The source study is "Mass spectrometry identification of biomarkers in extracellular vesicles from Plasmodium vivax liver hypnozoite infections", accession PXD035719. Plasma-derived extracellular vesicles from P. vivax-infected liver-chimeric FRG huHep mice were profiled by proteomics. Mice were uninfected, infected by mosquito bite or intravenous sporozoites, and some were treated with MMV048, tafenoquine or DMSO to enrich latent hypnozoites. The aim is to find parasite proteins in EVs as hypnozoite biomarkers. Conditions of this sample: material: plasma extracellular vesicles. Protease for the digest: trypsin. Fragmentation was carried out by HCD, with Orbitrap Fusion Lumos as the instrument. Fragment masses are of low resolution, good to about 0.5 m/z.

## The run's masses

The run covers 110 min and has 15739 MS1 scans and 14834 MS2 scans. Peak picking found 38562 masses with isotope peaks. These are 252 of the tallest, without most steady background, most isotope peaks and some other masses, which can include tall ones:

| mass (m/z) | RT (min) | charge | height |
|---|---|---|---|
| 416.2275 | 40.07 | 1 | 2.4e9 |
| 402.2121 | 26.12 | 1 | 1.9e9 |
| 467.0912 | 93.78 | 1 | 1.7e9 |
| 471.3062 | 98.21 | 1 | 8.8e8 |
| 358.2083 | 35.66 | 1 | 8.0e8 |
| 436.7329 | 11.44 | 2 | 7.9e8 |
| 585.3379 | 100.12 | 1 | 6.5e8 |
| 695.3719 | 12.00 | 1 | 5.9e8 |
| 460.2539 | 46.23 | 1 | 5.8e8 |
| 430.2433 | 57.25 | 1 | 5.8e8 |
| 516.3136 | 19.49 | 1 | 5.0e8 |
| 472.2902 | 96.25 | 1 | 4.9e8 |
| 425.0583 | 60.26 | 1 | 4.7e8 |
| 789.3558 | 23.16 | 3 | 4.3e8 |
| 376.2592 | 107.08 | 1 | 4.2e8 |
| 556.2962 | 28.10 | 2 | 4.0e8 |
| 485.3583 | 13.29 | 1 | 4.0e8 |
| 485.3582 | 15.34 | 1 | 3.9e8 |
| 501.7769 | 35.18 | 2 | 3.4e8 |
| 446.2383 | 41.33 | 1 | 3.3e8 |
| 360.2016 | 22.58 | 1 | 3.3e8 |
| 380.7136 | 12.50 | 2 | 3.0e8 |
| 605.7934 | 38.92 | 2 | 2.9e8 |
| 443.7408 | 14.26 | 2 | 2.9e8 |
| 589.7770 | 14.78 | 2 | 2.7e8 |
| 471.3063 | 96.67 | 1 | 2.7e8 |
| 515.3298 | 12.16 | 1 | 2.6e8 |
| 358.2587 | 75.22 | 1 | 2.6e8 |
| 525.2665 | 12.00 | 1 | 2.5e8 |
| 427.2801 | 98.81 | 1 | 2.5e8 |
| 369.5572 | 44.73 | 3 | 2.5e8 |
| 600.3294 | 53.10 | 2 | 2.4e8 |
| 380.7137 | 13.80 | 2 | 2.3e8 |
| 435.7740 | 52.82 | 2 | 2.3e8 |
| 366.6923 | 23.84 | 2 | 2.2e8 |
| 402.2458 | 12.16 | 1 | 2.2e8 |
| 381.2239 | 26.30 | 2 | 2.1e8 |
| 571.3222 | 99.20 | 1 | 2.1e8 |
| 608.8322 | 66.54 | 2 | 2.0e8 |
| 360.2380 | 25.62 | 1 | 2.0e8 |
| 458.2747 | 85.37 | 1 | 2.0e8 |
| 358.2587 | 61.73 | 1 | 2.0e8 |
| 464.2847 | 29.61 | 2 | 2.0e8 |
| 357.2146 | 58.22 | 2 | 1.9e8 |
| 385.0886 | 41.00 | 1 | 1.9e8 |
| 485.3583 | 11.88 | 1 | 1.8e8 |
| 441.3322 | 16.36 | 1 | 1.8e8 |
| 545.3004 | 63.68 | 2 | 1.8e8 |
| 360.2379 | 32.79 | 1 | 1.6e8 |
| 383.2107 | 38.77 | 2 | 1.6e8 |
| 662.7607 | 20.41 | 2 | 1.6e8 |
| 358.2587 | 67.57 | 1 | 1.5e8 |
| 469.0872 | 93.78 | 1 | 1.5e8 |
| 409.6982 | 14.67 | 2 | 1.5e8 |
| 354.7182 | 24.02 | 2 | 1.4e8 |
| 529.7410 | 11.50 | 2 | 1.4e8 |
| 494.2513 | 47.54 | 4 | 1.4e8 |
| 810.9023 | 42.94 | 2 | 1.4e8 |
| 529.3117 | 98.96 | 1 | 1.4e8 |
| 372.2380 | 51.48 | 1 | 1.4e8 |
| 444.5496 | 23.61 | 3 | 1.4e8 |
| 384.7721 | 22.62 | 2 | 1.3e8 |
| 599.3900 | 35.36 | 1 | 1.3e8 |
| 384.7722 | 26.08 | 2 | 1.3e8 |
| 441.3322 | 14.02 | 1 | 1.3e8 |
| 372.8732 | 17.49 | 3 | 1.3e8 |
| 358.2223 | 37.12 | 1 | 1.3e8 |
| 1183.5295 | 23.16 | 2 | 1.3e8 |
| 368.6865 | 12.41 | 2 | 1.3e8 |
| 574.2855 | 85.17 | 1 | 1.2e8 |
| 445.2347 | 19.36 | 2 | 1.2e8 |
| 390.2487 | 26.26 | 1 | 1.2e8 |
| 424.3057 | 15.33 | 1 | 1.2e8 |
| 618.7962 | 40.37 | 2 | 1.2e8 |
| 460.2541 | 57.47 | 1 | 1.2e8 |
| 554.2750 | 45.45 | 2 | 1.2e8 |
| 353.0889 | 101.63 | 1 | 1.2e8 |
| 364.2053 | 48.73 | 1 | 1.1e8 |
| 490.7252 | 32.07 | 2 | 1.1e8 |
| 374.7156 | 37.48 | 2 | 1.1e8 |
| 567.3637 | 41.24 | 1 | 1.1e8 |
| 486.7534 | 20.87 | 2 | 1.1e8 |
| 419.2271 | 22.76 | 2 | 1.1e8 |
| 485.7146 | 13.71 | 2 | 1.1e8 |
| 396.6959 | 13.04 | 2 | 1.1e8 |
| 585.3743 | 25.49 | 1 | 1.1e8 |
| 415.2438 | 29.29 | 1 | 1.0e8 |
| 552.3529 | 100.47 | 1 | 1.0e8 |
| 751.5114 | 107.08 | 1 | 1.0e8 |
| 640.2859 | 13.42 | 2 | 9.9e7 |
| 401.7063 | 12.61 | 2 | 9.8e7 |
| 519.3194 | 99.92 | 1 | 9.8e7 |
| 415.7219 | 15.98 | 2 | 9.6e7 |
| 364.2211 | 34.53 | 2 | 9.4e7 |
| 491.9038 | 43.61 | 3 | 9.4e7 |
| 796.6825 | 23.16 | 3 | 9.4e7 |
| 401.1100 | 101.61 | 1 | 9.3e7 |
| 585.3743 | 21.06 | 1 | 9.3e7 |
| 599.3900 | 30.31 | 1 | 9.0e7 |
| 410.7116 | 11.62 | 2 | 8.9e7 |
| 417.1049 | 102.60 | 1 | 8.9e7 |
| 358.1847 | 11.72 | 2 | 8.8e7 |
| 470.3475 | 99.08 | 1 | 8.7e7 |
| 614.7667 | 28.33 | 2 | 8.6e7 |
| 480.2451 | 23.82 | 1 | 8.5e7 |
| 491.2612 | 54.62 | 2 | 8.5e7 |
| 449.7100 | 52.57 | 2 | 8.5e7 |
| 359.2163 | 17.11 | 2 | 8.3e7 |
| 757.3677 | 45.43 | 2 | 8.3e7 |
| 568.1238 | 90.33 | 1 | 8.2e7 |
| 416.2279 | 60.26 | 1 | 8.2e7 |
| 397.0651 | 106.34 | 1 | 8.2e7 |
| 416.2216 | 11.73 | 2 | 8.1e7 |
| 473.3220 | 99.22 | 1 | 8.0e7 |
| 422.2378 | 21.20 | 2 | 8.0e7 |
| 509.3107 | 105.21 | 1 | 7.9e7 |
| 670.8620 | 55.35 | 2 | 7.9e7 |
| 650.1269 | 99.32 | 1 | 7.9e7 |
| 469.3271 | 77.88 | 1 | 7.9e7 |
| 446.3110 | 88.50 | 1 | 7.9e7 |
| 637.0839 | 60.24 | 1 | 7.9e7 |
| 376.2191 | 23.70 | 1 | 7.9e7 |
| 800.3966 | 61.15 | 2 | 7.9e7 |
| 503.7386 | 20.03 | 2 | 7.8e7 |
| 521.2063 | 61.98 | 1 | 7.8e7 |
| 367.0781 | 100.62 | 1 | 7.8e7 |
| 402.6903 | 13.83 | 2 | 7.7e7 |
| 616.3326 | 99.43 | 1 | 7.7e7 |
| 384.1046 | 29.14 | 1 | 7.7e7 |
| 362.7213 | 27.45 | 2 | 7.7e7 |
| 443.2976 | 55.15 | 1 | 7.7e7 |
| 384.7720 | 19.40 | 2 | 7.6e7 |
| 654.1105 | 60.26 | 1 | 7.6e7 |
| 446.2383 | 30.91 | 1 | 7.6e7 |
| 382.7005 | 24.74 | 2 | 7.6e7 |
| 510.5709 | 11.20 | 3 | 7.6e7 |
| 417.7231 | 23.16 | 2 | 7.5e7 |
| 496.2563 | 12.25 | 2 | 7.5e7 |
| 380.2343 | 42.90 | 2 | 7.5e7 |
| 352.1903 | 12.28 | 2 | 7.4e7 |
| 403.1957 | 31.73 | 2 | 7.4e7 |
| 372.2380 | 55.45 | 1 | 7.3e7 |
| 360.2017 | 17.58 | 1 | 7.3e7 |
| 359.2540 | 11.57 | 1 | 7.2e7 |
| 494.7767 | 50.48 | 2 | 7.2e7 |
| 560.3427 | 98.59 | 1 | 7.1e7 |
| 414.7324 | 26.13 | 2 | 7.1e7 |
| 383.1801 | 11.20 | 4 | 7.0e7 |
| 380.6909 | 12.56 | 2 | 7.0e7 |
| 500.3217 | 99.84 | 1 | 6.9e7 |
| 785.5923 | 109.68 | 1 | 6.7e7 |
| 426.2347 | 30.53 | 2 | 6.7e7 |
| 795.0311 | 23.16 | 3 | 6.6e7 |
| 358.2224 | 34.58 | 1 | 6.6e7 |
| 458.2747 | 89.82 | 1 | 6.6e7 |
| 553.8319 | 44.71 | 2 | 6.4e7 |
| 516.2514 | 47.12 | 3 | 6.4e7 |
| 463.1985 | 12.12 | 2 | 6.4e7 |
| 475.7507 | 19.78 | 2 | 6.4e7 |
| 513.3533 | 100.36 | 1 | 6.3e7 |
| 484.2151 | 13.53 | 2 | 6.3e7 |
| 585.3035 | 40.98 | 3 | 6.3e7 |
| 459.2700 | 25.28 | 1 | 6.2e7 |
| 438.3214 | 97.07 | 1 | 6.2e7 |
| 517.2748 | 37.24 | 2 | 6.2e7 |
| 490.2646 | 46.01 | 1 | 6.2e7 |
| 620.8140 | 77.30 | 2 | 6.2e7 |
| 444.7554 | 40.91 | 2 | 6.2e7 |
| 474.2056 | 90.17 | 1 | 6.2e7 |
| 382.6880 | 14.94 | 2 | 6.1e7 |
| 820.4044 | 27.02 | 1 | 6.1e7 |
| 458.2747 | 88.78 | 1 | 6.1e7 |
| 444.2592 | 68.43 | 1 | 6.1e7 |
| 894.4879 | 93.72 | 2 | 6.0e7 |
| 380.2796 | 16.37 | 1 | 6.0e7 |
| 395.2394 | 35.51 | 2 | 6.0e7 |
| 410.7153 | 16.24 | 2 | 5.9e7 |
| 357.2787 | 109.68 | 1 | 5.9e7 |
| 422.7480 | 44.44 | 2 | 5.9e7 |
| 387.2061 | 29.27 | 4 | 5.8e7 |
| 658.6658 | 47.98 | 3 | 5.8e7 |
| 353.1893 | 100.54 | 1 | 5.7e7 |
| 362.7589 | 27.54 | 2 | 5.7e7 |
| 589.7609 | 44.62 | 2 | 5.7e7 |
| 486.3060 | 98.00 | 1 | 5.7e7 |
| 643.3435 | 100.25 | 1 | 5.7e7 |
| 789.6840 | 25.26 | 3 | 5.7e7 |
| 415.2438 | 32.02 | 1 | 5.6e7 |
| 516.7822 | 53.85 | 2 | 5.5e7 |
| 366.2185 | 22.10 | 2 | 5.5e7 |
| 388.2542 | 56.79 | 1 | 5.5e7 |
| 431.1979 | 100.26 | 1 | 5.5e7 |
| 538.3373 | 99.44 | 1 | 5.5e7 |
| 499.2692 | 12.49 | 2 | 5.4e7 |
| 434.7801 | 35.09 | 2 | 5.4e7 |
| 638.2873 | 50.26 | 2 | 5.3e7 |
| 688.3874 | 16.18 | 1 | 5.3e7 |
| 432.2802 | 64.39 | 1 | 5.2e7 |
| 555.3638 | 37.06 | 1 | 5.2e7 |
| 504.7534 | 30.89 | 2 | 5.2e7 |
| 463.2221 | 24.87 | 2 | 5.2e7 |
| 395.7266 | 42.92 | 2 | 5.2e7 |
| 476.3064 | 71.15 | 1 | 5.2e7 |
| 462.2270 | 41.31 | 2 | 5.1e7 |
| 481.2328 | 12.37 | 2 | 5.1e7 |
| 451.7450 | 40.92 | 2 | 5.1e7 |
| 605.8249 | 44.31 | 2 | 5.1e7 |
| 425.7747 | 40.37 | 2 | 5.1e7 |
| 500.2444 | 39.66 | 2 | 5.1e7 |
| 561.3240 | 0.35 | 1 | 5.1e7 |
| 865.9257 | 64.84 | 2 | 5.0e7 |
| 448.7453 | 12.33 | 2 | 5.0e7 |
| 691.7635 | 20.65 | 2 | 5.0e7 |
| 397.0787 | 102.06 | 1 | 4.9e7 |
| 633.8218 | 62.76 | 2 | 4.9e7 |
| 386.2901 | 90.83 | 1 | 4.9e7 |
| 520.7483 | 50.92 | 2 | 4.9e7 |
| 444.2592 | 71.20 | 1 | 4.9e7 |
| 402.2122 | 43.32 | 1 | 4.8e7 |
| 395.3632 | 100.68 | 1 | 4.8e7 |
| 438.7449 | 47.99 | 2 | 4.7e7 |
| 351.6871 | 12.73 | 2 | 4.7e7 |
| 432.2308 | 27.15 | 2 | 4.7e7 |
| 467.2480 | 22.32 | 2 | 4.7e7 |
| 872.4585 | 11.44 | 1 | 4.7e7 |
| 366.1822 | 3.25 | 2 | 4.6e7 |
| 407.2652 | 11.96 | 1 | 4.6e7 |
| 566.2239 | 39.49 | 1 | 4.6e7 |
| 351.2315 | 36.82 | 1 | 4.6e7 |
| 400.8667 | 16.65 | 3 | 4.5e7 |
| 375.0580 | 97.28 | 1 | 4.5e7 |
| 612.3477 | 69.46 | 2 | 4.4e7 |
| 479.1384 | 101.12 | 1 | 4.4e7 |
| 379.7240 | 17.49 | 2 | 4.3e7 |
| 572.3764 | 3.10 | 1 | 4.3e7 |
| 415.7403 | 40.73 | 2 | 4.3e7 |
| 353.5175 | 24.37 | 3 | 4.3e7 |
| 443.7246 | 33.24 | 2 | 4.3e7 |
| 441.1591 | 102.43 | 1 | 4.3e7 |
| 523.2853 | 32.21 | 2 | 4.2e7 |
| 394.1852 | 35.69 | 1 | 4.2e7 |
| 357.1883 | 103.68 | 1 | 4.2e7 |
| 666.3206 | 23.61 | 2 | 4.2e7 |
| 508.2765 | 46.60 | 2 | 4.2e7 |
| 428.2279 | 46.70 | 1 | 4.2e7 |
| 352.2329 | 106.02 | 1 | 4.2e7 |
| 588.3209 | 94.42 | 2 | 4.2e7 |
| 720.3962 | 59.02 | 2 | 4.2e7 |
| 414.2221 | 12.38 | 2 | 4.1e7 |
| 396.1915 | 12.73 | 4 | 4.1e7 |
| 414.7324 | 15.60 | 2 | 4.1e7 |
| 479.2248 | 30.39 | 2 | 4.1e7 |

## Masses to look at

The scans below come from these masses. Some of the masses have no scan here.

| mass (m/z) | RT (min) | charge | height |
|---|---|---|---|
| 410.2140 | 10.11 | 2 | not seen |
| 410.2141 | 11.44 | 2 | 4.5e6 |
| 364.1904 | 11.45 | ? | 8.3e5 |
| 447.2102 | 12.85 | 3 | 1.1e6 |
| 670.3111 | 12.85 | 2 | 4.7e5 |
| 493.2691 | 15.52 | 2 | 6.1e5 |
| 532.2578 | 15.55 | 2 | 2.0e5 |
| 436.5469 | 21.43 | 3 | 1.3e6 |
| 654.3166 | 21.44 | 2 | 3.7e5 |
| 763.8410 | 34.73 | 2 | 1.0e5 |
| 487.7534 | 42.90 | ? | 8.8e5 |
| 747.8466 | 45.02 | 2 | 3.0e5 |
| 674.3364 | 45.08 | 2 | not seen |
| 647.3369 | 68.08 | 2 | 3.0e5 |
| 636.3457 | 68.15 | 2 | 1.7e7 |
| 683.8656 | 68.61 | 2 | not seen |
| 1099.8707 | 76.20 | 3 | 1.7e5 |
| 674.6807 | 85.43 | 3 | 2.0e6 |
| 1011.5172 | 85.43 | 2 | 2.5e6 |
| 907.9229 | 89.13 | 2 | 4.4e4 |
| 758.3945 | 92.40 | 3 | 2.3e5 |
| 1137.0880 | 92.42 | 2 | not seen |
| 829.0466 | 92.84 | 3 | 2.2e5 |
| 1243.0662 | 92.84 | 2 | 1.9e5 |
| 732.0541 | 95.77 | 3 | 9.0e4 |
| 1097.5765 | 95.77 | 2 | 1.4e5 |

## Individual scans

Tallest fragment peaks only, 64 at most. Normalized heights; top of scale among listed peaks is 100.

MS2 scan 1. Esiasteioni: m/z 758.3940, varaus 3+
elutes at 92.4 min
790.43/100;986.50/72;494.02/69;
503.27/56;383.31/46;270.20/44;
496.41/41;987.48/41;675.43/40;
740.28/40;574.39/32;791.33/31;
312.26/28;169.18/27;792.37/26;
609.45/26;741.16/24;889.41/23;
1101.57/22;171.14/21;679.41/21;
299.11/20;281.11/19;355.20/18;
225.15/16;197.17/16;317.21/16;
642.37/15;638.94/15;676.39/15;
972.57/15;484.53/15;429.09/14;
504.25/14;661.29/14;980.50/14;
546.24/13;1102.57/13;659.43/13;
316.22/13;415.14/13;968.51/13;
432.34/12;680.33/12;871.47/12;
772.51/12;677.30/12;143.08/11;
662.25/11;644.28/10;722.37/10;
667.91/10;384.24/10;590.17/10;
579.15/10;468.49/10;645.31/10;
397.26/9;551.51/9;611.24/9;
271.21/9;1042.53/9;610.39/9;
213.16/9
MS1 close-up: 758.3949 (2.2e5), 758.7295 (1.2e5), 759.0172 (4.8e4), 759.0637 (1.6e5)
Putative IDs: {"AVVIIIM[Oxidation]DTSLDPVDTAADAAR": "secure"}
Matched peaks: a2 = 143.08; b2 = 171.14; b3 = 270.20; y3 = 317.21; b4 = 383.31; b4 isotope = 384.24; y4 = 432.34; y10++ = 494.02; b5 = 496.41; y5 = 503.27; y5 isotope = 504.25; y11++ = 551.51; y6 = 574.39; b6 = 609.45; b6 isotope = 610.39; b12++ = 644.28; y7 = 675.43; y7 isotope = 676.39; y8 = 790.43; y8 isotope = 791.33; b8 or y9-H2O = 871.47; y9 or y17++ = 889.41; y10-H2O = 968.51; b9 = 972.57; y10 = 986.50; y10 isotope = 987.48; y11 or y21++ = 1101.57

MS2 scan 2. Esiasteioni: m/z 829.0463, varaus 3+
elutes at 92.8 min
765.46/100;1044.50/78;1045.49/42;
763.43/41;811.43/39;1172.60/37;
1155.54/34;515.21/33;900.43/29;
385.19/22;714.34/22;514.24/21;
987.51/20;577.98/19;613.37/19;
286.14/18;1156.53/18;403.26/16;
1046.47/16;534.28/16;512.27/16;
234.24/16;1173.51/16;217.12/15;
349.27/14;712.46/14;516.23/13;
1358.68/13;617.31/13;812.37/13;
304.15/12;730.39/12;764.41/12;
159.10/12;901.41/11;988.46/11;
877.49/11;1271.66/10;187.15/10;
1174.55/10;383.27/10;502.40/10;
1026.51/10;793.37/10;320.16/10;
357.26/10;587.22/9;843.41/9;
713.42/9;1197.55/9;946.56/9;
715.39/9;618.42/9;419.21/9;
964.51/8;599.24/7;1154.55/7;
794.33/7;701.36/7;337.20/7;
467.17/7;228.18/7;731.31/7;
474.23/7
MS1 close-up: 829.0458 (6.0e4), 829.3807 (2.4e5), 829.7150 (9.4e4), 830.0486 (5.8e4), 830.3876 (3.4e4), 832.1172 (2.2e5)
Putative IDs: {"TDSVVDLFSYSVQGSGETTYDSK": "secure"}
Matched peaks: b2 = 217.12; y2 = 234.24; b3-H2O = 286.14; b3 = 304.15; y3 = 349.27; b4-H2O = 385.19; b4 = 403.26; a5 = 474.23; b5 = 502.40; y4 = 512.27; y11-H2O++ = 577.98; y11++ = 587.22; y5 = 613.37; b6 = 617.31; b7-H2O or b13-H2O++ = 712.46; y6 = 714.34; y6 isotope = 715.39; b7 = 730.39; b7 isotope = 731.31; b15++ = 793.37; y7 = 843.41; b8 = 877.49; y8 = 900.43; y8 isotope = 901.41; b9-H2O = 946.56; b9 = 964.51; y9 = 987.51; y9 isotope = 988.46; y10-H2O = 1026.51; y10 = 1044.50; y10 isotope = 1045.49; y11-H2O = 1154.55; y11-NH3 = 1155.54; y11-NH3 isotope = 1156.53; y11 = 1172.60; y11 isotope = 1173.51; y12 = 1271.66; y13 = 1358.68

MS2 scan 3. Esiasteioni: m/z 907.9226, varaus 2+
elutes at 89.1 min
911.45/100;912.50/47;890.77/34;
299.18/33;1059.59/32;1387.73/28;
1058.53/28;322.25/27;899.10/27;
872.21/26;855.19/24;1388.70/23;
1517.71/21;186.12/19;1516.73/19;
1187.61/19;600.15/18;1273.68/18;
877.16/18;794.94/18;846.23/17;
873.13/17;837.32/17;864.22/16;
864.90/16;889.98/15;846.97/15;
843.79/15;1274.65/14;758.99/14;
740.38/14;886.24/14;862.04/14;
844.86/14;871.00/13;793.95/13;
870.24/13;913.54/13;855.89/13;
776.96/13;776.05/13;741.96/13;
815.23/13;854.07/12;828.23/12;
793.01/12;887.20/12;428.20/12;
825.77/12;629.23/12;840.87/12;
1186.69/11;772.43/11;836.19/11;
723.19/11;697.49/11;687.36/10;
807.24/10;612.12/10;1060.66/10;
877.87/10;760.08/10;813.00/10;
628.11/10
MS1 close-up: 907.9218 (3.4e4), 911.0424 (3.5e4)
Putative IDs: {"NALENSQFPTIM[Dioxidation]DFR": "probable"}
Matched peaks: b2 = 186.12; b3 = 299.18; y2 = 322.25; b4 = 428.20; y4 = 600.15; b6 = 629.23; b7-NH3 = 740.38; y12++ = 758.99; p-H2O++ = 899.10; y7 = 911.45; y7 isotope = 912.50; y8 = 1058.53; y9 = 1186.69; a11 = 1187.61; y10 = 1273.68; y10 isotope = 1274.65; y11 = 1387.73; y11 isotope = 1388.70; y12 = 1516.73; y12 isotope = 1517.71

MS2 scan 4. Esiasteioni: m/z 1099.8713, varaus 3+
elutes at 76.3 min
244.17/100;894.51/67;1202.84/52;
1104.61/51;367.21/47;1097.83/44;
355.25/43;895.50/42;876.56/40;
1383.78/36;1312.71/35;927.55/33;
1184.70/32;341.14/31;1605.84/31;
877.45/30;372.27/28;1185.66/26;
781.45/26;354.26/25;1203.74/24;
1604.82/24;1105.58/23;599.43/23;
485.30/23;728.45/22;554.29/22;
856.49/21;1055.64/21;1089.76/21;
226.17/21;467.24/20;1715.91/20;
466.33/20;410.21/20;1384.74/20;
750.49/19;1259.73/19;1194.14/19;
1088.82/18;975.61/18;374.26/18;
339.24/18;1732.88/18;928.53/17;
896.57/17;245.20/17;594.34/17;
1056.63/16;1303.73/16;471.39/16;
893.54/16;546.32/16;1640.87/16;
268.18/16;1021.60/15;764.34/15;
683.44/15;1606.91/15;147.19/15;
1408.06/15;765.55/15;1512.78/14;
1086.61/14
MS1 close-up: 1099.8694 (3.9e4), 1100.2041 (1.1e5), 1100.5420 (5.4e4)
Putative IDs: {"GSPDQPQALPLPEQAQEQAQEQAQEQVQPK": "secure"}
Matched peaks: y1 = 147.19; y2-H2O = 226.17; y2 = 244.17; b4-H2O = 339.24; y3-H2O = 354.26; y3-NH3 = 355.25; y3 = 372.27; b5-H2O = 467.24; y4 = 471.39; b5 = 485.30; a6 = 554.29; y5 = 599.43; y6 = 728.45; b8-NH3 = 764.34; b8 = 781.45; y7 = 856.49; b9 = 894.51; b9 isotope = 895.50; y8 = 927.55; y8 isotope = 928.53; y17-H2O++ = 975.61; y9 = 1055.64; y9 isotope = 1056.63; b11-H2O = 1086.61; y19-H2O++ = 1088.82; y19++ = 1097.83; b11 = 1104.61; b11 isotope = 1105.58; y10 = 1184.70; y10 isotope = 1185.66; y21++ = 1202.84; y11 = 1312.71; y12 = 1383.78; y12 isotope = 1384.74; b15-NH3 = 1512.78; y14 = 1640.87

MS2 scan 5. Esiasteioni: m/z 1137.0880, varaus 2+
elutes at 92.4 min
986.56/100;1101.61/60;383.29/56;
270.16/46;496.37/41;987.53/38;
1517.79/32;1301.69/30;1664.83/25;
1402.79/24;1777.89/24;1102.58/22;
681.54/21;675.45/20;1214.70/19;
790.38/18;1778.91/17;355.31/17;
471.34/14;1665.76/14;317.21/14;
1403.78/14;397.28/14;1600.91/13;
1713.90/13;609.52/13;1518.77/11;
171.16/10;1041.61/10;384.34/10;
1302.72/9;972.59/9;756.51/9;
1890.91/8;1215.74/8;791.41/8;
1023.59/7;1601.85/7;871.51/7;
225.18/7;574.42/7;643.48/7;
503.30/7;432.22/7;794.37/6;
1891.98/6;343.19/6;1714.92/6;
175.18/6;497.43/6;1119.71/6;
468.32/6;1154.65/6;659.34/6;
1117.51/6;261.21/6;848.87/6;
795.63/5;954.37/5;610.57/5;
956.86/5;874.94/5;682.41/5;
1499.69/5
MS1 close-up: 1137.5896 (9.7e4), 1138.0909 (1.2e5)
The same neutral mass as scan 1, at another charge and at about the same time. The peaks in common include that scan's b9, y3, y4, y5, y6, y7, y8 and y10.
Putative IDs: {"AVVIIIM[Oxidation]DTSLDPVDTAADAAR": "secure"}
Matched peaks: b2 = 171.16; y1 = 175.18; b3 = 270.16; y3 = 317.21; a4 = 355.31; b4 = 383.29; b4 isotope = 384.34; y4 = 432.22; a5 = 468.32; b5 = 496.37; b5 isotope = 497.43; y5 = 503.30; y6 = 574.42; b6 = 609.52; b6 isotope = 610.57; y7 = 675.45; b7 = 756.51; y8 = 790.38; y8 isotope = 791.41; b9 = 972.59; y10 = 986.56; y10 isotope = 987.53; b10-H2O = 1041.61; y11 = 1101.61; y11 isotope = 1102.58; b11-H2O = 1154.65; y12 = 1214.70; y12 isotope = 1215.74; y13 = 1301.69; y13 isotope = 1302.72; y14 = 1402.79; y14 isotope = 1403.78; y15-H2O = 1499.69; y15 = 1517.79; y15 isotope = 1518.77; y16 = 1664.83; y16 isotope = 1665.76; y17 = 1777.89; y17 isotope = 1778.91; y18 = 1890.91; y18 isotope = 1891.98

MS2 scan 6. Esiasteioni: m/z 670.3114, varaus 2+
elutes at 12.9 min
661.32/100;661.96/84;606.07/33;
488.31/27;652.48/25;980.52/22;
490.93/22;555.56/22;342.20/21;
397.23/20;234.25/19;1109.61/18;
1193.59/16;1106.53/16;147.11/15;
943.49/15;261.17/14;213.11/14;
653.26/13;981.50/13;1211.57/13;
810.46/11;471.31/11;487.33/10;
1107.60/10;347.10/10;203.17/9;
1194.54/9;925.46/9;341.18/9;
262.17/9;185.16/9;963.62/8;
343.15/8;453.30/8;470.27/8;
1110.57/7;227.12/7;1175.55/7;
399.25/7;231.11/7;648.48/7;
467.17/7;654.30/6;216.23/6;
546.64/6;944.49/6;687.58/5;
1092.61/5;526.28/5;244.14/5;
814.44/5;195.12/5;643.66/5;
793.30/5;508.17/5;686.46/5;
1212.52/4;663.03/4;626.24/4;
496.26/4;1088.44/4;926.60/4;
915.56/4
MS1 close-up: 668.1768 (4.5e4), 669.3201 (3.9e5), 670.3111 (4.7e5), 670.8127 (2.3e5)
Putative IDs: {"ETEGLRQEM[Dioxidation]SK": "probable"}
Matched peaks: y1 = 147.11; a2 = 203.17; b2-H2O = 213.11; y2-H2O = 216.23; b2 = 231.11; y2 = 234.25; b3-H2O = 342.20; y3 = 397.23; b4-H2O = 399.25; y7-H2O++ = 453.30; y8++ = 490.93; y4-H2O = 508.17; y4 = 526.28; y9++ = 555.56; y10++ = 606.07; p-H2O++ = 661.32; b6 = 686.46; y6-NH3 = 793.30; y6 = 810.46; b7 = 814.44; a8 = 915.56; b8-H2O = 925.46; b8 = 943.49; b8 isotope = 944.49; y8 = 980.52; y8 isotope = 981.50; b9-H2O = 1088.44; y9-NH3 = 1092.61; b9 = 1106.53; b9 isotope = 1107.60; y9 = 1109.61; y9 isotope = 1110.57; b10-H2O = 1175.55; b10 = 1193.59; b10 isotope = 1194.54

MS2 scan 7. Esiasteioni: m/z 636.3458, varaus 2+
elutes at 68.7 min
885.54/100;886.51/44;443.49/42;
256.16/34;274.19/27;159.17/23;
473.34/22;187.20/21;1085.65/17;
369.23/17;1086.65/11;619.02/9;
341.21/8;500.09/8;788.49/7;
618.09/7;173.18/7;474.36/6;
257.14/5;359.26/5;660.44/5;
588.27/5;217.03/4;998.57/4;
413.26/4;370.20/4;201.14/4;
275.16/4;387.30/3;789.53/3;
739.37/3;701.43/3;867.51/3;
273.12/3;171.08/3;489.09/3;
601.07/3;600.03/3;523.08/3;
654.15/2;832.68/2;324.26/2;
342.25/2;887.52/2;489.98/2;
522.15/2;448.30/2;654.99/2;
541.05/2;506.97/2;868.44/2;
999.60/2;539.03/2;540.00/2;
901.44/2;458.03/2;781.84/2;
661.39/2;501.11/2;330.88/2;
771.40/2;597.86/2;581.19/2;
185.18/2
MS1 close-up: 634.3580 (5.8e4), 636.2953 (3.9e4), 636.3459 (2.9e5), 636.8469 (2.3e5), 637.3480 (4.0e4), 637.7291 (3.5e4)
Putative IDs: {"SVSLPSLDPASAK": "secure"}
Matched peaks: a2 = 159.17; b2 = 187.20; y2-NH3 = 201.14; b3-H2O = 256.16; b3 = 274.19; b4-H2O = 369.23; b4-H2O isotope = 370.20; b4 = 387.30; y9++ = 443.49; y5 = 473.34; y5 isotope = 474.36; y6 = 588.27; y7 = 701.43; y8 = 788.49; y8 isotope = 789.53; y9-H2O = 867.51; y9 = 885.54; y9 isotope = 886.51; y10 = 998.57; y10 isotope = 999.60; y11 = 1085.65; y11 isotope = 1086.65

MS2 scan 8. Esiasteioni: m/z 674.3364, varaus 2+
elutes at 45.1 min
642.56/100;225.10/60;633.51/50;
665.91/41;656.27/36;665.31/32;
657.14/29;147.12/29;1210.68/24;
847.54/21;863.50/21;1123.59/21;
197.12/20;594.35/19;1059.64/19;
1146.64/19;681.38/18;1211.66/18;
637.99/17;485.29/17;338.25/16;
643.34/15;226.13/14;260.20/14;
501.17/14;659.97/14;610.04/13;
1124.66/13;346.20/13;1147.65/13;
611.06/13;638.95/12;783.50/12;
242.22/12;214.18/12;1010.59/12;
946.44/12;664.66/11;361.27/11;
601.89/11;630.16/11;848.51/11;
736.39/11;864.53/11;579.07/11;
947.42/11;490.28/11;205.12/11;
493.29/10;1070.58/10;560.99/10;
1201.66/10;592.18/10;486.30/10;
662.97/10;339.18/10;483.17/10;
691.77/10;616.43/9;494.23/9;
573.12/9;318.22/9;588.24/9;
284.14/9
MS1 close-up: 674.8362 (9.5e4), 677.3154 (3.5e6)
Putative IDs: {"HSLM[Oxidation]PM[Dioxidation]LETLK": "probable"}
Matched peaks: y1 = 147.12; a2 = 197.12; b2 = 225.10; y2-H2O = 242.22; y2 = 260.20; b3 = 338.25; y3 = 361.27; b4 = 485.29; y4 = 490.28; p-H2O++ = 665.31; y7 = 863.50; y7 isotope = 864.53; y8 = 1010.59; b9-H2O = 1070.58; y9 = 1123.59; y9 isotope = 1124.66; b10 = 1201.66; y10 = 1210.68; y10 isotope = 1211.66

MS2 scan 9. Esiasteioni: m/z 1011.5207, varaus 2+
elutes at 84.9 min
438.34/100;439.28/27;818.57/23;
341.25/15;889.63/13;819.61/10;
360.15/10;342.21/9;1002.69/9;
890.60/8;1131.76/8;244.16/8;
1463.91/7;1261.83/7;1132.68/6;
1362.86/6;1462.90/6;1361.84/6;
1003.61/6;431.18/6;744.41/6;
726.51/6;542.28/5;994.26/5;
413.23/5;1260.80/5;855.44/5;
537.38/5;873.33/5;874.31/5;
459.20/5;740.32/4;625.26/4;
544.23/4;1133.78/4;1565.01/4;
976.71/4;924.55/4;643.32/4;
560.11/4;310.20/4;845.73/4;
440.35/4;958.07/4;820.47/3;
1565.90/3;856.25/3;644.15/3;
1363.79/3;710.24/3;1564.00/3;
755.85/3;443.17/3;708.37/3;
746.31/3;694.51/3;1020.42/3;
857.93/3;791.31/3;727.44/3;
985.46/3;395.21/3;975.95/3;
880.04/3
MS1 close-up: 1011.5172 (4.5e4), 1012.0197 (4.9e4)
Putative IDs: {"EDDVTTTEELAPALVPPPK": "secure"}
Matched peaks: y2 = 244.16; y3 = 341.25; b3 = 360.15; a4 = 431.18; y4 = 438.34; y4 isotope = 439.28; b4 = 459.20; y5 = 537.38; b5-H2O = 542.28; b6-H2O = 643.32; b7-H2O = 744.41; y8 = 818.57; y8 isotope = 819.61; b8-H2O = 873.33; y9 = 889.63; y9 isotope = 890.60; y10 = 1002.69; y10 isotope = 1003.61; b9 = 1020.42; y11 = 1131.76; y11 isotope = 1132.68; y12 = 1260.80; y13 = 1361.84; y13 isotope = 1362.86; y14 = 1462.90; y15 = 1564.00

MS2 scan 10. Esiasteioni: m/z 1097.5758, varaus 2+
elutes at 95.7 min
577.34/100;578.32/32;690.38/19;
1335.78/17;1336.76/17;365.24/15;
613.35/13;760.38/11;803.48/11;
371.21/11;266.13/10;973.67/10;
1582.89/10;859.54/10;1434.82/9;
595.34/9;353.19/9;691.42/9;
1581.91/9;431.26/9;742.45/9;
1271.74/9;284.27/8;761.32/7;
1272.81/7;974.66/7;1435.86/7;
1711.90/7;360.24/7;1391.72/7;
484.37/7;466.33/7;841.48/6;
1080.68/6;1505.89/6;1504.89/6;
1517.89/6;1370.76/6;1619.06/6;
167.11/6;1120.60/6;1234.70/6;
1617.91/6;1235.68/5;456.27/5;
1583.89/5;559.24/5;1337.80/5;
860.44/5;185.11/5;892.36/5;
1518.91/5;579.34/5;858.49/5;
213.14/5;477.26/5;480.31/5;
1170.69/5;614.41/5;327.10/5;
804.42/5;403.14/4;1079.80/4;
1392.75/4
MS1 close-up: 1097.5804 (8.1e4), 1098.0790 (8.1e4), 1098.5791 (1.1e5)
Putative IDs: {"PSVSLEFVTNM[Oxidation]GIIIPDFAK": "secure"}
Matched peaks: b2-H2O = 167.11; b2 = 185.11; b3-H2O = 266.13; b3 = 284.27; b4-H2O = 353.19; y3 = 365.24; b4 = 371.21; a5 = 456.27; b5-H2O = 466.33; y4 = 480.31; b5 = 484.37; y5-H2O = 559.24; y5 = 577.34; y5 isotope = 578.32; b6-H2O = 595.34; b6 = 613.35; b6 isotope = 614.41; y6 = 690.38; y6 isotope = 691.42; b7-H2O = 742.45; b7 = 760.38; y7 = 803.48; y7 isotope = 804.42; b8-H2O = 841.48; b8 = 859.54; b8 isotope = 860.44; y9 = 973.67; y9 isotope = 974.66; y10 = 1120.60; y11 = 1234.70; y11 isotope = 1235.68; y12 = 1335.78; y12 isotope = 1336.76; b13 = 1391.72; b13 isotope = 1392.75; y13 = 1434.82; y13 isotope = 1435.86; b14 = 1504.89; b14 isotope = 1505.89; y14 = 1581.91; y14 isotope = 1582.89; b15 = 1617.91; b15 isotope = 1619.06

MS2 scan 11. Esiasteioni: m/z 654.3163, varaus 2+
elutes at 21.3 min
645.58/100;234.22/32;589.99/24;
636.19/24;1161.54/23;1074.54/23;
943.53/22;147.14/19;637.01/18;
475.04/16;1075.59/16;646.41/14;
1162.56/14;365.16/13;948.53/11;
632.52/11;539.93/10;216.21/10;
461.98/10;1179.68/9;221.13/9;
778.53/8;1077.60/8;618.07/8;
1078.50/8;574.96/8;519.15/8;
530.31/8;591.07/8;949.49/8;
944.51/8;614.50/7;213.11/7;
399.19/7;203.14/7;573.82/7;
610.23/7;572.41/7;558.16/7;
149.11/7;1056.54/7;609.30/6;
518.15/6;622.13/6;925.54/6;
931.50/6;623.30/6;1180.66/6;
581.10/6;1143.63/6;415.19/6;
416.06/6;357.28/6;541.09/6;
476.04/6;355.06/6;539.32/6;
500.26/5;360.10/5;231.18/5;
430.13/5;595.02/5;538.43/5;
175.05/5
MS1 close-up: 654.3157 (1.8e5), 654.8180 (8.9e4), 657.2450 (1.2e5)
Relative to scan 6, this peptide measures about 31.99 Da lighter. Shared peaks include scan 6's b2, b8, y1 and y2. Shifted by that mass: that scan's b9 to 1074.54, b10 to 1161.54, y3 to 365.16, y6 to 778.53, y8 to 948.53.
Putative IDs: {"ETEGLRQEMSK": "secure"}
Matched peaks: y1 = 147.14; a2 = 203.14; b2-H2O = 213.11; y2-H2O = 216.21; b2 = 231.18; y2 = 234.22; b3 = 360.10; y3 = 365.16; b4-H2O = 399.19; y8++ = 475.04; b5 = 530.31; y9++ = 539.32; y10++ = 589.99; p-H2O++ = 645.58; y6 = 778.53; b8-H2O = 925.54; y8-NH3 = 931.50; b8 = 943.53; b8 isotope = 944.51; y8 = 948.53; y8 isotope = 949.49; b9-H2O = 1056.54; b9 = 1074.54; b9 isotope = 1075.59; y9 = 1077.60; b10-H2O = 1143.63; b10 = 1161.54; b10 isotope = 1162.56

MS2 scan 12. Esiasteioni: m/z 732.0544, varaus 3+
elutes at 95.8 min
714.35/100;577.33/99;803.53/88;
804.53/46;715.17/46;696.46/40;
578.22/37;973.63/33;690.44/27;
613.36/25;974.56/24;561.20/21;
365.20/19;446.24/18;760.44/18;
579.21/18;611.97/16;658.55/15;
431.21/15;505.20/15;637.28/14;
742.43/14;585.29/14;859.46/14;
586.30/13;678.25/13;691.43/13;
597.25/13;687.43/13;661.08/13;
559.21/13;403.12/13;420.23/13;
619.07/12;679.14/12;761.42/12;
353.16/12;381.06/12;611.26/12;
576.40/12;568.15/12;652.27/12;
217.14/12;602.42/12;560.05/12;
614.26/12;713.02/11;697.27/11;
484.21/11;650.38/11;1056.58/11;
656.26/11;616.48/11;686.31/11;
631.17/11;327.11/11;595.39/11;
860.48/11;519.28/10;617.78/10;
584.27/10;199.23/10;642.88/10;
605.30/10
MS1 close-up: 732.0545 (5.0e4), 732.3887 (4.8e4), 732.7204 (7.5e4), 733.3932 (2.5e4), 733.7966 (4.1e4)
The same neutral mass as scan 10, at another charge and at about the same time. Recurring here: that scan's b6, b7, b8, y3, y5, y6, y7 and y9.
Putative IDs: {"PSVSLEFVTNM[Oxidation]GIIIPDFAK": "secure"}
Matched peaks: y3 = 365.20; y5 = 577.33; y5 isotope = 578.22; b6-H2O = 595.39; b11++ = 611.26; b6 = 613.36; b6 isotope = 614.26; y11++ = 617.78; y6 = 690.44; y6 isotope = 691.43; b13++ = 696.46; b7-H2O = 742.43; b7 = 760.44; y7 = 803.53; y7 isotope = 804.53; b8 = 859.46; y9 = 973.63; y9 isotope = 974.56; b10-H2O = 1056.58

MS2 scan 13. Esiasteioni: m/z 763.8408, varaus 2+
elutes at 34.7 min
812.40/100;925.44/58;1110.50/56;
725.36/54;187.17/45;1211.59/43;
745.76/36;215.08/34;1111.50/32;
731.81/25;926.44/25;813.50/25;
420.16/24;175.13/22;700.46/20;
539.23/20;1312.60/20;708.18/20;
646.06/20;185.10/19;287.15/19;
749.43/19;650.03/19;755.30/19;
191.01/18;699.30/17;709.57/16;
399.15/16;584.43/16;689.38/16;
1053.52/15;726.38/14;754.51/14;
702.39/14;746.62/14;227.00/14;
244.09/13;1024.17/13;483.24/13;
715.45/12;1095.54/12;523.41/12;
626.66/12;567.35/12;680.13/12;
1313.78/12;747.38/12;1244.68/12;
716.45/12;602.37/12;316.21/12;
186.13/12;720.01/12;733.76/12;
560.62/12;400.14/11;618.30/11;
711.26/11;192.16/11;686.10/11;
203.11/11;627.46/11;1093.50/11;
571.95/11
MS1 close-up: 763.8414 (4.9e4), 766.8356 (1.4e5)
Putative IDs: {"DVTTGQLSGESNM[Dioxidation]R": "favoured"}
Matched peaks: y1 = 175.13; a2 = 187.17; b2 = 215.08; b3 = 316.21; b4-H2O = 399.15; y4 = 539.23; b6 = 602.37; b7 = 715.45; y6 = 725.36; y6 isotope = 726.38; y7 = 812.40; y7 isotope = 813.50; y8 = 925.44; y8 isotope = 926.44; y9 = 1053.52; y10-NH3 = 1093.50; y10 = 1110.50; y10 isotope = 1111.50; y11 = 1211.59; y12 = 1312.60; y12 isotope = 1313.78

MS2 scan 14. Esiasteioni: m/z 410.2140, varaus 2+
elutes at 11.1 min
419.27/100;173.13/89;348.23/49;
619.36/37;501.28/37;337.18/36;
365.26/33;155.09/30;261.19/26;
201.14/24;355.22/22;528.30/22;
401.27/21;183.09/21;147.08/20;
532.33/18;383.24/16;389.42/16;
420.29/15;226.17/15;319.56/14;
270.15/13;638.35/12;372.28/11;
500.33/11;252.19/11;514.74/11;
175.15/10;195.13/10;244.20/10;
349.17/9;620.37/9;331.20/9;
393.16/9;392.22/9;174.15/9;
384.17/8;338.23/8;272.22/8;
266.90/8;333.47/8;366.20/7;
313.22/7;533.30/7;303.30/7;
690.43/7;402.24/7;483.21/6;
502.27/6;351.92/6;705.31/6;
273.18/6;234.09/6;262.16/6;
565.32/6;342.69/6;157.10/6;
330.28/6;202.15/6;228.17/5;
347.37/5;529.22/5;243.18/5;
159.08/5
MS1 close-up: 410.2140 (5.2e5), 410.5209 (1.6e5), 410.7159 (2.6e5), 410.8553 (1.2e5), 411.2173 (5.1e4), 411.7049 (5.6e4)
Putative IDs: {"EASLASNK": "secure"}
Matched peaks: y1 = 147.08; a2 = 173.13; b2-H2O = 183.09; b2 = 201.14; y2-H2O = 243.18; y2-NH3 = 244.20; y2 = 261.19; y5++ = 266.90; b3-H2O = 270.15; y3-H2O = 330.28; y3-NH3 = 331.20; y3 = 348.23; b4-H2O = 383.24; y4 = 419.27; y4 isotope = 420.29; y5 = 532.33; y5 isotope = 533.30; y6 = 619.36; y6 isotope = 620.37; y7 = 690.43

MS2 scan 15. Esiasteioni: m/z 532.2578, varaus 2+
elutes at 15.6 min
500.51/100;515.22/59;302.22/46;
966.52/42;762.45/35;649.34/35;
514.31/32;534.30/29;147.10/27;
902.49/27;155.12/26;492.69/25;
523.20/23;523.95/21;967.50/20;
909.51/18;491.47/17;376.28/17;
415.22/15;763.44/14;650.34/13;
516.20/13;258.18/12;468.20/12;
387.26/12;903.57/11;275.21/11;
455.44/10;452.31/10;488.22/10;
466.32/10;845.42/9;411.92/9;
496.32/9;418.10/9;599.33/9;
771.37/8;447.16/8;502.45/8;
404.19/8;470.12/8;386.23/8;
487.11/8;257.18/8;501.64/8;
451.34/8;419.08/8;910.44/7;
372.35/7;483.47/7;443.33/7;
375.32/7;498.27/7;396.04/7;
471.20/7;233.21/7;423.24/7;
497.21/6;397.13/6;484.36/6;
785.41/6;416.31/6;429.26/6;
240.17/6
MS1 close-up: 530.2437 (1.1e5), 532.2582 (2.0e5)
Putative IDs: {"PGM[Oxidation]IDSATQK": "secure"}
Matched peaks: y1 = 147.10; b2 = 155.12; y2-H2O = 257.18; y2-NH3 = 258.18; y2 = 275.21; b3 = 302.22; y3 = 376.28; a4 = 387.26; b4 = 415.22; y4-H2O = 429.26; y4 = 447.16; y8++ = 455.44; p-H2O++ = 523.20; y5 = 534.30; b6-H2O = 599.33; y6 = 649.34; y6 isotope = 650.34; y7 = 762.45; y7 isotope = 763.44; b8-H2O = 771.37; y8 = 909.51; y8 isotope = 910.44; y9 = 966.52; y9 isotope = 967.50

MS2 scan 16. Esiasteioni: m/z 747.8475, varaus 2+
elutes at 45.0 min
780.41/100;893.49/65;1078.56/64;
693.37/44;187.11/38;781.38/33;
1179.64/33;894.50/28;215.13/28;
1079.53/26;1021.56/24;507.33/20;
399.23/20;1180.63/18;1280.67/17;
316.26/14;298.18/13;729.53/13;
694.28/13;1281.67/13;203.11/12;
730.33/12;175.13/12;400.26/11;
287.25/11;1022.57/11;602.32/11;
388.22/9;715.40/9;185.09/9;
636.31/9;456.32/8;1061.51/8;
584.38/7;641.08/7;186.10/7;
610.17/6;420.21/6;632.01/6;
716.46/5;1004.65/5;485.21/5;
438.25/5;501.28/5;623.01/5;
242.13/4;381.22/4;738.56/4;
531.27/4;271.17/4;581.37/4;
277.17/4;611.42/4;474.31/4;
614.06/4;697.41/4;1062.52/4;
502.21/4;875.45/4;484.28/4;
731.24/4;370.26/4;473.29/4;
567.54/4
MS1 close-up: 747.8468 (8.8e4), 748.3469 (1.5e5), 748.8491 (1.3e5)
Putative IDs: {"DVTTGQLSGESNMR": "secure"}
Matched peaks: y1 = 175.13; a2 = 187.11; b2 = 215.13; b3-H2O = 298.18; b3 = 316.26; b4-H2O = 399.23; y3 = 420.21; y8-H2O++ = 438.25; b5-H2O = 456.32; b5 = 474.31; y4 = 507.33; y11-H2O++ = 581.37; b6-H2O = 584.38; b6 = 602.32; y5 = 636.31; y12++ = 641.08; y6 = 693.37; y6 isotope = 694.28; b7-H2O = 697.41; b7 = 715.40; b7 isotope = 716.46; y7 = 780.41; y7 isotope = 781.38; y8-H2O = 875.45; y8 = 893.49; y8 isotope = 894.50; y9 = 1021.56; y9 isotope = 1022.57; y10-NH3 = 1061.51; y10-NH3 isotope = 1062.52; y10 = 1078.56; y10 isotope = 1079.53; y11 = 1179.64; y11 isotope = 1180.63; y12 = 1280.67; y12 isotope = 1281.67

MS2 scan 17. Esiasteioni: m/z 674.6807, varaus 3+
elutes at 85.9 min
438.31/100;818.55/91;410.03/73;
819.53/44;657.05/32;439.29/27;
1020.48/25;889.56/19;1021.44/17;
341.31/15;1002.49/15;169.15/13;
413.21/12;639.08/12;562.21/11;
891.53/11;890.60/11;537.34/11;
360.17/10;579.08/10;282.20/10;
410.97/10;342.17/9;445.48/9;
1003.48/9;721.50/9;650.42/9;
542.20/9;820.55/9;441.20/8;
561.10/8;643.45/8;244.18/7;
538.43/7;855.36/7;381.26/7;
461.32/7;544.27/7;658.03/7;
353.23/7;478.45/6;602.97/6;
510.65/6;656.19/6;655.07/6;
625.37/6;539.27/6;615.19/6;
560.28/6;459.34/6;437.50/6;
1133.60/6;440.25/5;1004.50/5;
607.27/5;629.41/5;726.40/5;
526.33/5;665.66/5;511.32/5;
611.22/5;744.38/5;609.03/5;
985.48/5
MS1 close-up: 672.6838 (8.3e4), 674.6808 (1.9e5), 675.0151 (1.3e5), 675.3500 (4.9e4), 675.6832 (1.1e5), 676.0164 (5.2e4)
Same neutral mass as scan 9, in a different charge state. The peaks in common include scan 9's b3, b4, b9, y2, y3, y4, y5 and y8.
Putative IDs: {"EDDVTTTEELAPALVPPPK": "secure"}
Matched peaks: y2 = 244.18; y3 = 341.31; b3 = 360.17; y8++ = 410.03; y4 = 438.31; y4 isotope = 439.29; b4-H2O = 441.20; y9++ = 445.48; b4 = 459.34; b9++ = 510.65; y5 = 537.34; b5-H2O = 542.20; b5 = 560.28; b11++ = 602.97; y6 = 650.42; y7 = 721.50; b7-H2O = 744.38; y8 = 818.55; y8 isotope = 819.53; y9 or y17++ = 889.56; b8 = 891.53; b9-H2O or y10 = 1002.49; b9 = 1020.48; b9 isotope = 1021.44; b10 = 1133.60

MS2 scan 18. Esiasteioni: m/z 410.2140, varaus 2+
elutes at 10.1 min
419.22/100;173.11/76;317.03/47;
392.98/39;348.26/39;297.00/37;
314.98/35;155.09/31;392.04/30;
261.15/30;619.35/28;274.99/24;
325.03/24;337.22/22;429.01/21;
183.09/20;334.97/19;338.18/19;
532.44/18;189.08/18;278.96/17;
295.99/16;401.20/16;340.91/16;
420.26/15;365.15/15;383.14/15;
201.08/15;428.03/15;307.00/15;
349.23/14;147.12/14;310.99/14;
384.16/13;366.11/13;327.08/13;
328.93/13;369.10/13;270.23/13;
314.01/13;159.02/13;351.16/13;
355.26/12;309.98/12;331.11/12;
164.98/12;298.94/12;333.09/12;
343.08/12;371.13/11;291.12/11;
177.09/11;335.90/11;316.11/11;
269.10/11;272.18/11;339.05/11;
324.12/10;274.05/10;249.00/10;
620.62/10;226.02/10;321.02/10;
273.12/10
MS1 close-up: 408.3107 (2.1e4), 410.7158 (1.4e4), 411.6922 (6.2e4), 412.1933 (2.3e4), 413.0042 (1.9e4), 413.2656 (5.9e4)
Same precursor as scan 14. The peaks in common include scan 14's b2, y1, y2, y3, y4 and y6.
Putative IDs: {"EASLASNK": "secure"}
Matched peaks: y1 = 147.12; a2 = 173.11; b2-H2O = 183.09; b2 = 201.08; y2 = 261.15; y3-NH3 = 331.11; y3 = 348.26; y4 = 419.22; y4 isotope = 420.26; y6 = 619.35

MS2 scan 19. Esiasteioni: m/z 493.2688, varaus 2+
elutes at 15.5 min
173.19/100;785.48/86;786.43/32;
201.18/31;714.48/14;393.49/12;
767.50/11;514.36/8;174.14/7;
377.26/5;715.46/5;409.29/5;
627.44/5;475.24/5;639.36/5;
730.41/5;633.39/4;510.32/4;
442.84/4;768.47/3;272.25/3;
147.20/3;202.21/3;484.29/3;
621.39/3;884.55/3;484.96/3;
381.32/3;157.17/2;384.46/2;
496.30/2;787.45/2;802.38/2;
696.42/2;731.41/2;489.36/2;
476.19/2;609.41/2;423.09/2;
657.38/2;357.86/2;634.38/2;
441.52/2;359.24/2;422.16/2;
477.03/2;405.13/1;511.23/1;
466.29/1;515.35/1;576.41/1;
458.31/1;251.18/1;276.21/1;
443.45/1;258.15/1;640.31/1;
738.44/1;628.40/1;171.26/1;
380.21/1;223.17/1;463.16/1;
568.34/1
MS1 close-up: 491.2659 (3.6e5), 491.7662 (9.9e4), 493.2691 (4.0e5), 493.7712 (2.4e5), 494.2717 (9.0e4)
Putative IDs: {"TVASLHTEK": "secure"}
Matched peaks: y1 = 147.20; a2 = 173.19; b2 = 201.18; b3 = 272.25; y3 = 377.26; y7++ = 393.49; y8++ = 442.84; p-H2O++ = 484.29; y4-H2O = 496.30; y4 = 514.36; y4 isotope = 515.35; y5 = 627.44; y5 isotope = 628.40; y6 = 714.48; y6 isotope = 715.46; y7-H2O = 767.50; y7 = 785.48; y7 isotope = 786.43; y8 = 884.55

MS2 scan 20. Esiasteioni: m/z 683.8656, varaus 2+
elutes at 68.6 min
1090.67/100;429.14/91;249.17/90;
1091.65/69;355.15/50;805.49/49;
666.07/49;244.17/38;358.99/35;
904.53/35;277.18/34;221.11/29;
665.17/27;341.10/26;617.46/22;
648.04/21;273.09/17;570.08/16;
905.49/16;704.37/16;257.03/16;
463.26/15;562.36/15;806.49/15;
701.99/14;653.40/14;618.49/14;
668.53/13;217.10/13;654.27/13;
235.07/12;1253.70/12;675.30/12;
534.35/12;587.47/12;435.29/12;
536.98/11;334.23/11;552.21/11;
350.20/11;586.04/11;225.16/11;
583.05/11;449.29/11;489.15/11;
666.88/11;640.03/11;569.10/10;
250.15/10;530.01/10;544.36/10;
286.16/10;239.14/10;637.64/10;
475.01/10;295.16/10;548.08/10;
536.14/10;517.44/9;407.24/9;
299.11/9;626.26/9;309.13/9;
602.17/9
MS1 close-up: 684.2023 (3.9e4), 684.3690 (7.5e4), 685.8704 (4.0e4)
Putative IDs: {"LYGEVTSPLYPK": "secure"}
Matched peaks: y2 = 244.17; a2 = 249.17; b2 = 277.18; b3 = 334.23; y3 = 407.24; a4 = 435.29; b4 = 463.26; y9++ = 517.44; a5 = 534.35; b5-H2O = 544.36; b5 = 562.36; y5 = 617.46; y6 = 704.37; y7 = 805.49; y7 isotope = 806.49; y8 = 904.53; y8 isotope = 905.49; y10 = 1090.67; y10 isotope = 1091.65; y11 = 1253.70

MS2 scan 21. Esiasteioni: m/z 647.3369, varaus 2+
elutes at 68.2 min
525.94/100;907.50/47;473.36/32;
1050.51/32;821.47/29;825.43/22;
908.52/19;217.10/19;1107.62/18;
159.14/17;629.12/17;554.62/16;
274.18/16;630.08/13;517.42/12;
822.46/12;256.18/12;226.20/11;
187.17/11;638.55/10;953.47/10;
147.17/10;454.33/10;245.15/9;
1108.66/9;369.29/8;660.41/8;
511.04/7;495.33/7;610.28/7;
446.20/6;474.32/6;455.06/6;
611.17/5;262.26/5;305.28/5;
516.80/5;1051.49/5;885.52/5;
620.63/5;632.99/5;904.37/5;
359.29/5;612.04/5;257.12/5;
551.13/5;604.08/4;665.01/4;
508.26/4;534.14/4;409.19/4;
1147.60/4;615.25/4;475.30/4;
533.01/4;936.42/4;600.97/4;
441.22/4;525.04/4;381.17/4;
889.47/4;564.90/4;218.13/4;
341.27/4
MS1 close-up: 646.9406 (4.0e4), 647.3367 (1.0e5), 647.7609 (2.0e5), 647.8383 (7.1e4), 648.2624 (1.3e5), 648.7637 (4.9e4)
Compared with scan 7, this peptide measures about 21.98 Da heavier. Recurring here: scan 7's b2, b3 and y5. Moved by the same mass, divided by the ion's charge: that scan's y6 to 610.28, y9 to 907.50, y9++ to 454.33, y11 to 1107.62.
Putative IDs: {"SVSLPSLDPASAK + a sodium ion in place of a proton (+21.982 Da) (site open)": "probable"}
Matched peaks: y1 = 147.17; a2 = 159.14; b2 = 187.17; b3-H2O = 256.18; b3 = 274.18; y3 = 305.28; b4-H2O = 369.29; y9++ = 454.33; y5 = 473.36; y5 isotope = 474.32; y11++ = 554.62; y6 = 610.28; p-H2O++ = 638.55; b8 = 821.47; b8 isotope = 822.46; y9-H2O = 889.47; y9 = 907.50; y9 isotope = 908.52; y11 = 1107.62; y11 isotope = 1108.66; b12 = 1147.60

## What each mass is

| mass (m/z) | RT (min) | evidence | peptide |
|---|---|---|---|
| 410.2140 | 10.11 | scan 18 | EASLASNK |
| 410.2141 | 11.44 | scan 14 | EASLASNK |
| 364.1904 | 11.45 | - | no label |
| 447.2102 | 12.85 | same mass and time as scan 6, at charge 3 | ETEGLRQEM[Dioxidation]SK |
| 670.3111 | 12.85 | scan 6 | ETEGLRQEM[Dioxidation]SK |
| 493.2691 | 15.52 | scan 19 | TVASLHTEK |
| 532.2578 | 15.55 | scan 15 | PGM[Oxidation]IDSATQK |
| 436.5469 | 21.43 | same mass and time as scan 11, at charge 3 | ETEGLRQEMSK |
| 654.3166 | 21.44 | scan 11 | ETEGLRQEMSK |
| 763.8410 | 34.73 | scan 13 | DVTTGQLSGESNM[Dioxidation]R (uncertain) |
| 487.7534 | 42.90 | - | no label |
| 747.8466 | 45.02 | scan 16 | DVTTGQLSGESNMR |
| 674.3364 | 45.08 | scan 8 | HSLM[Oxidation]PM[Dioxidation]LETLK |
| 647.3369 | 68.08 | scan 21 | SVSLPSLDPASAK, carrying a sodium ion in place of a proton (+21.982 Da) at an undetermined site |
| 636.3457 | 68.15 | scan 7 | SVSLPSLDPASAK |
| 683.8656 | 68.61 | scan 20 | LYGEVTSPLYPK |
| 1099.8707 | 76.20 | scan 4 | GSPDQPQALPLPEQAQEQAQEQAQEQVQPK |
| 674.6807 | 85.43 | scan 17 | EDDVTTTEELAPALVPPPK |
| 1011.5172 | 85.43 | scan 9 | EDDVTTTEELAPALVPPPK |
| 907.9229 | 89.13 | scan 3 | NALENSQFPTIM[Dioxidation]DFR |
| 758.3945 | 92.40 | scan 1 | AVVIIIM[Oxidation]DTSLDPVDTAADAAR |
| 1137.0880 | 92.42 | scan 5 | AVVIIIM[Oxidation]DTSLDPVDTAADAAR |
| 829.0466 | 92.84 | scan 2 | TDSVVDLFSYSVQGSGETTYDSK |
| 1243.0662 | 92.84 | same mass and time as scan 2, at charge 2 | TDSVVDLFSYSVQGSGETTYDSK |
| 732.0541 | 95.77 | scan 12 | PSVSLEFVTNM[Oxidation]GIIIPDFAK |
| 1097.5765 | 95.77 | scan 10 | PSVSLEFVTNM[Oxidation]GIIIPDFAK |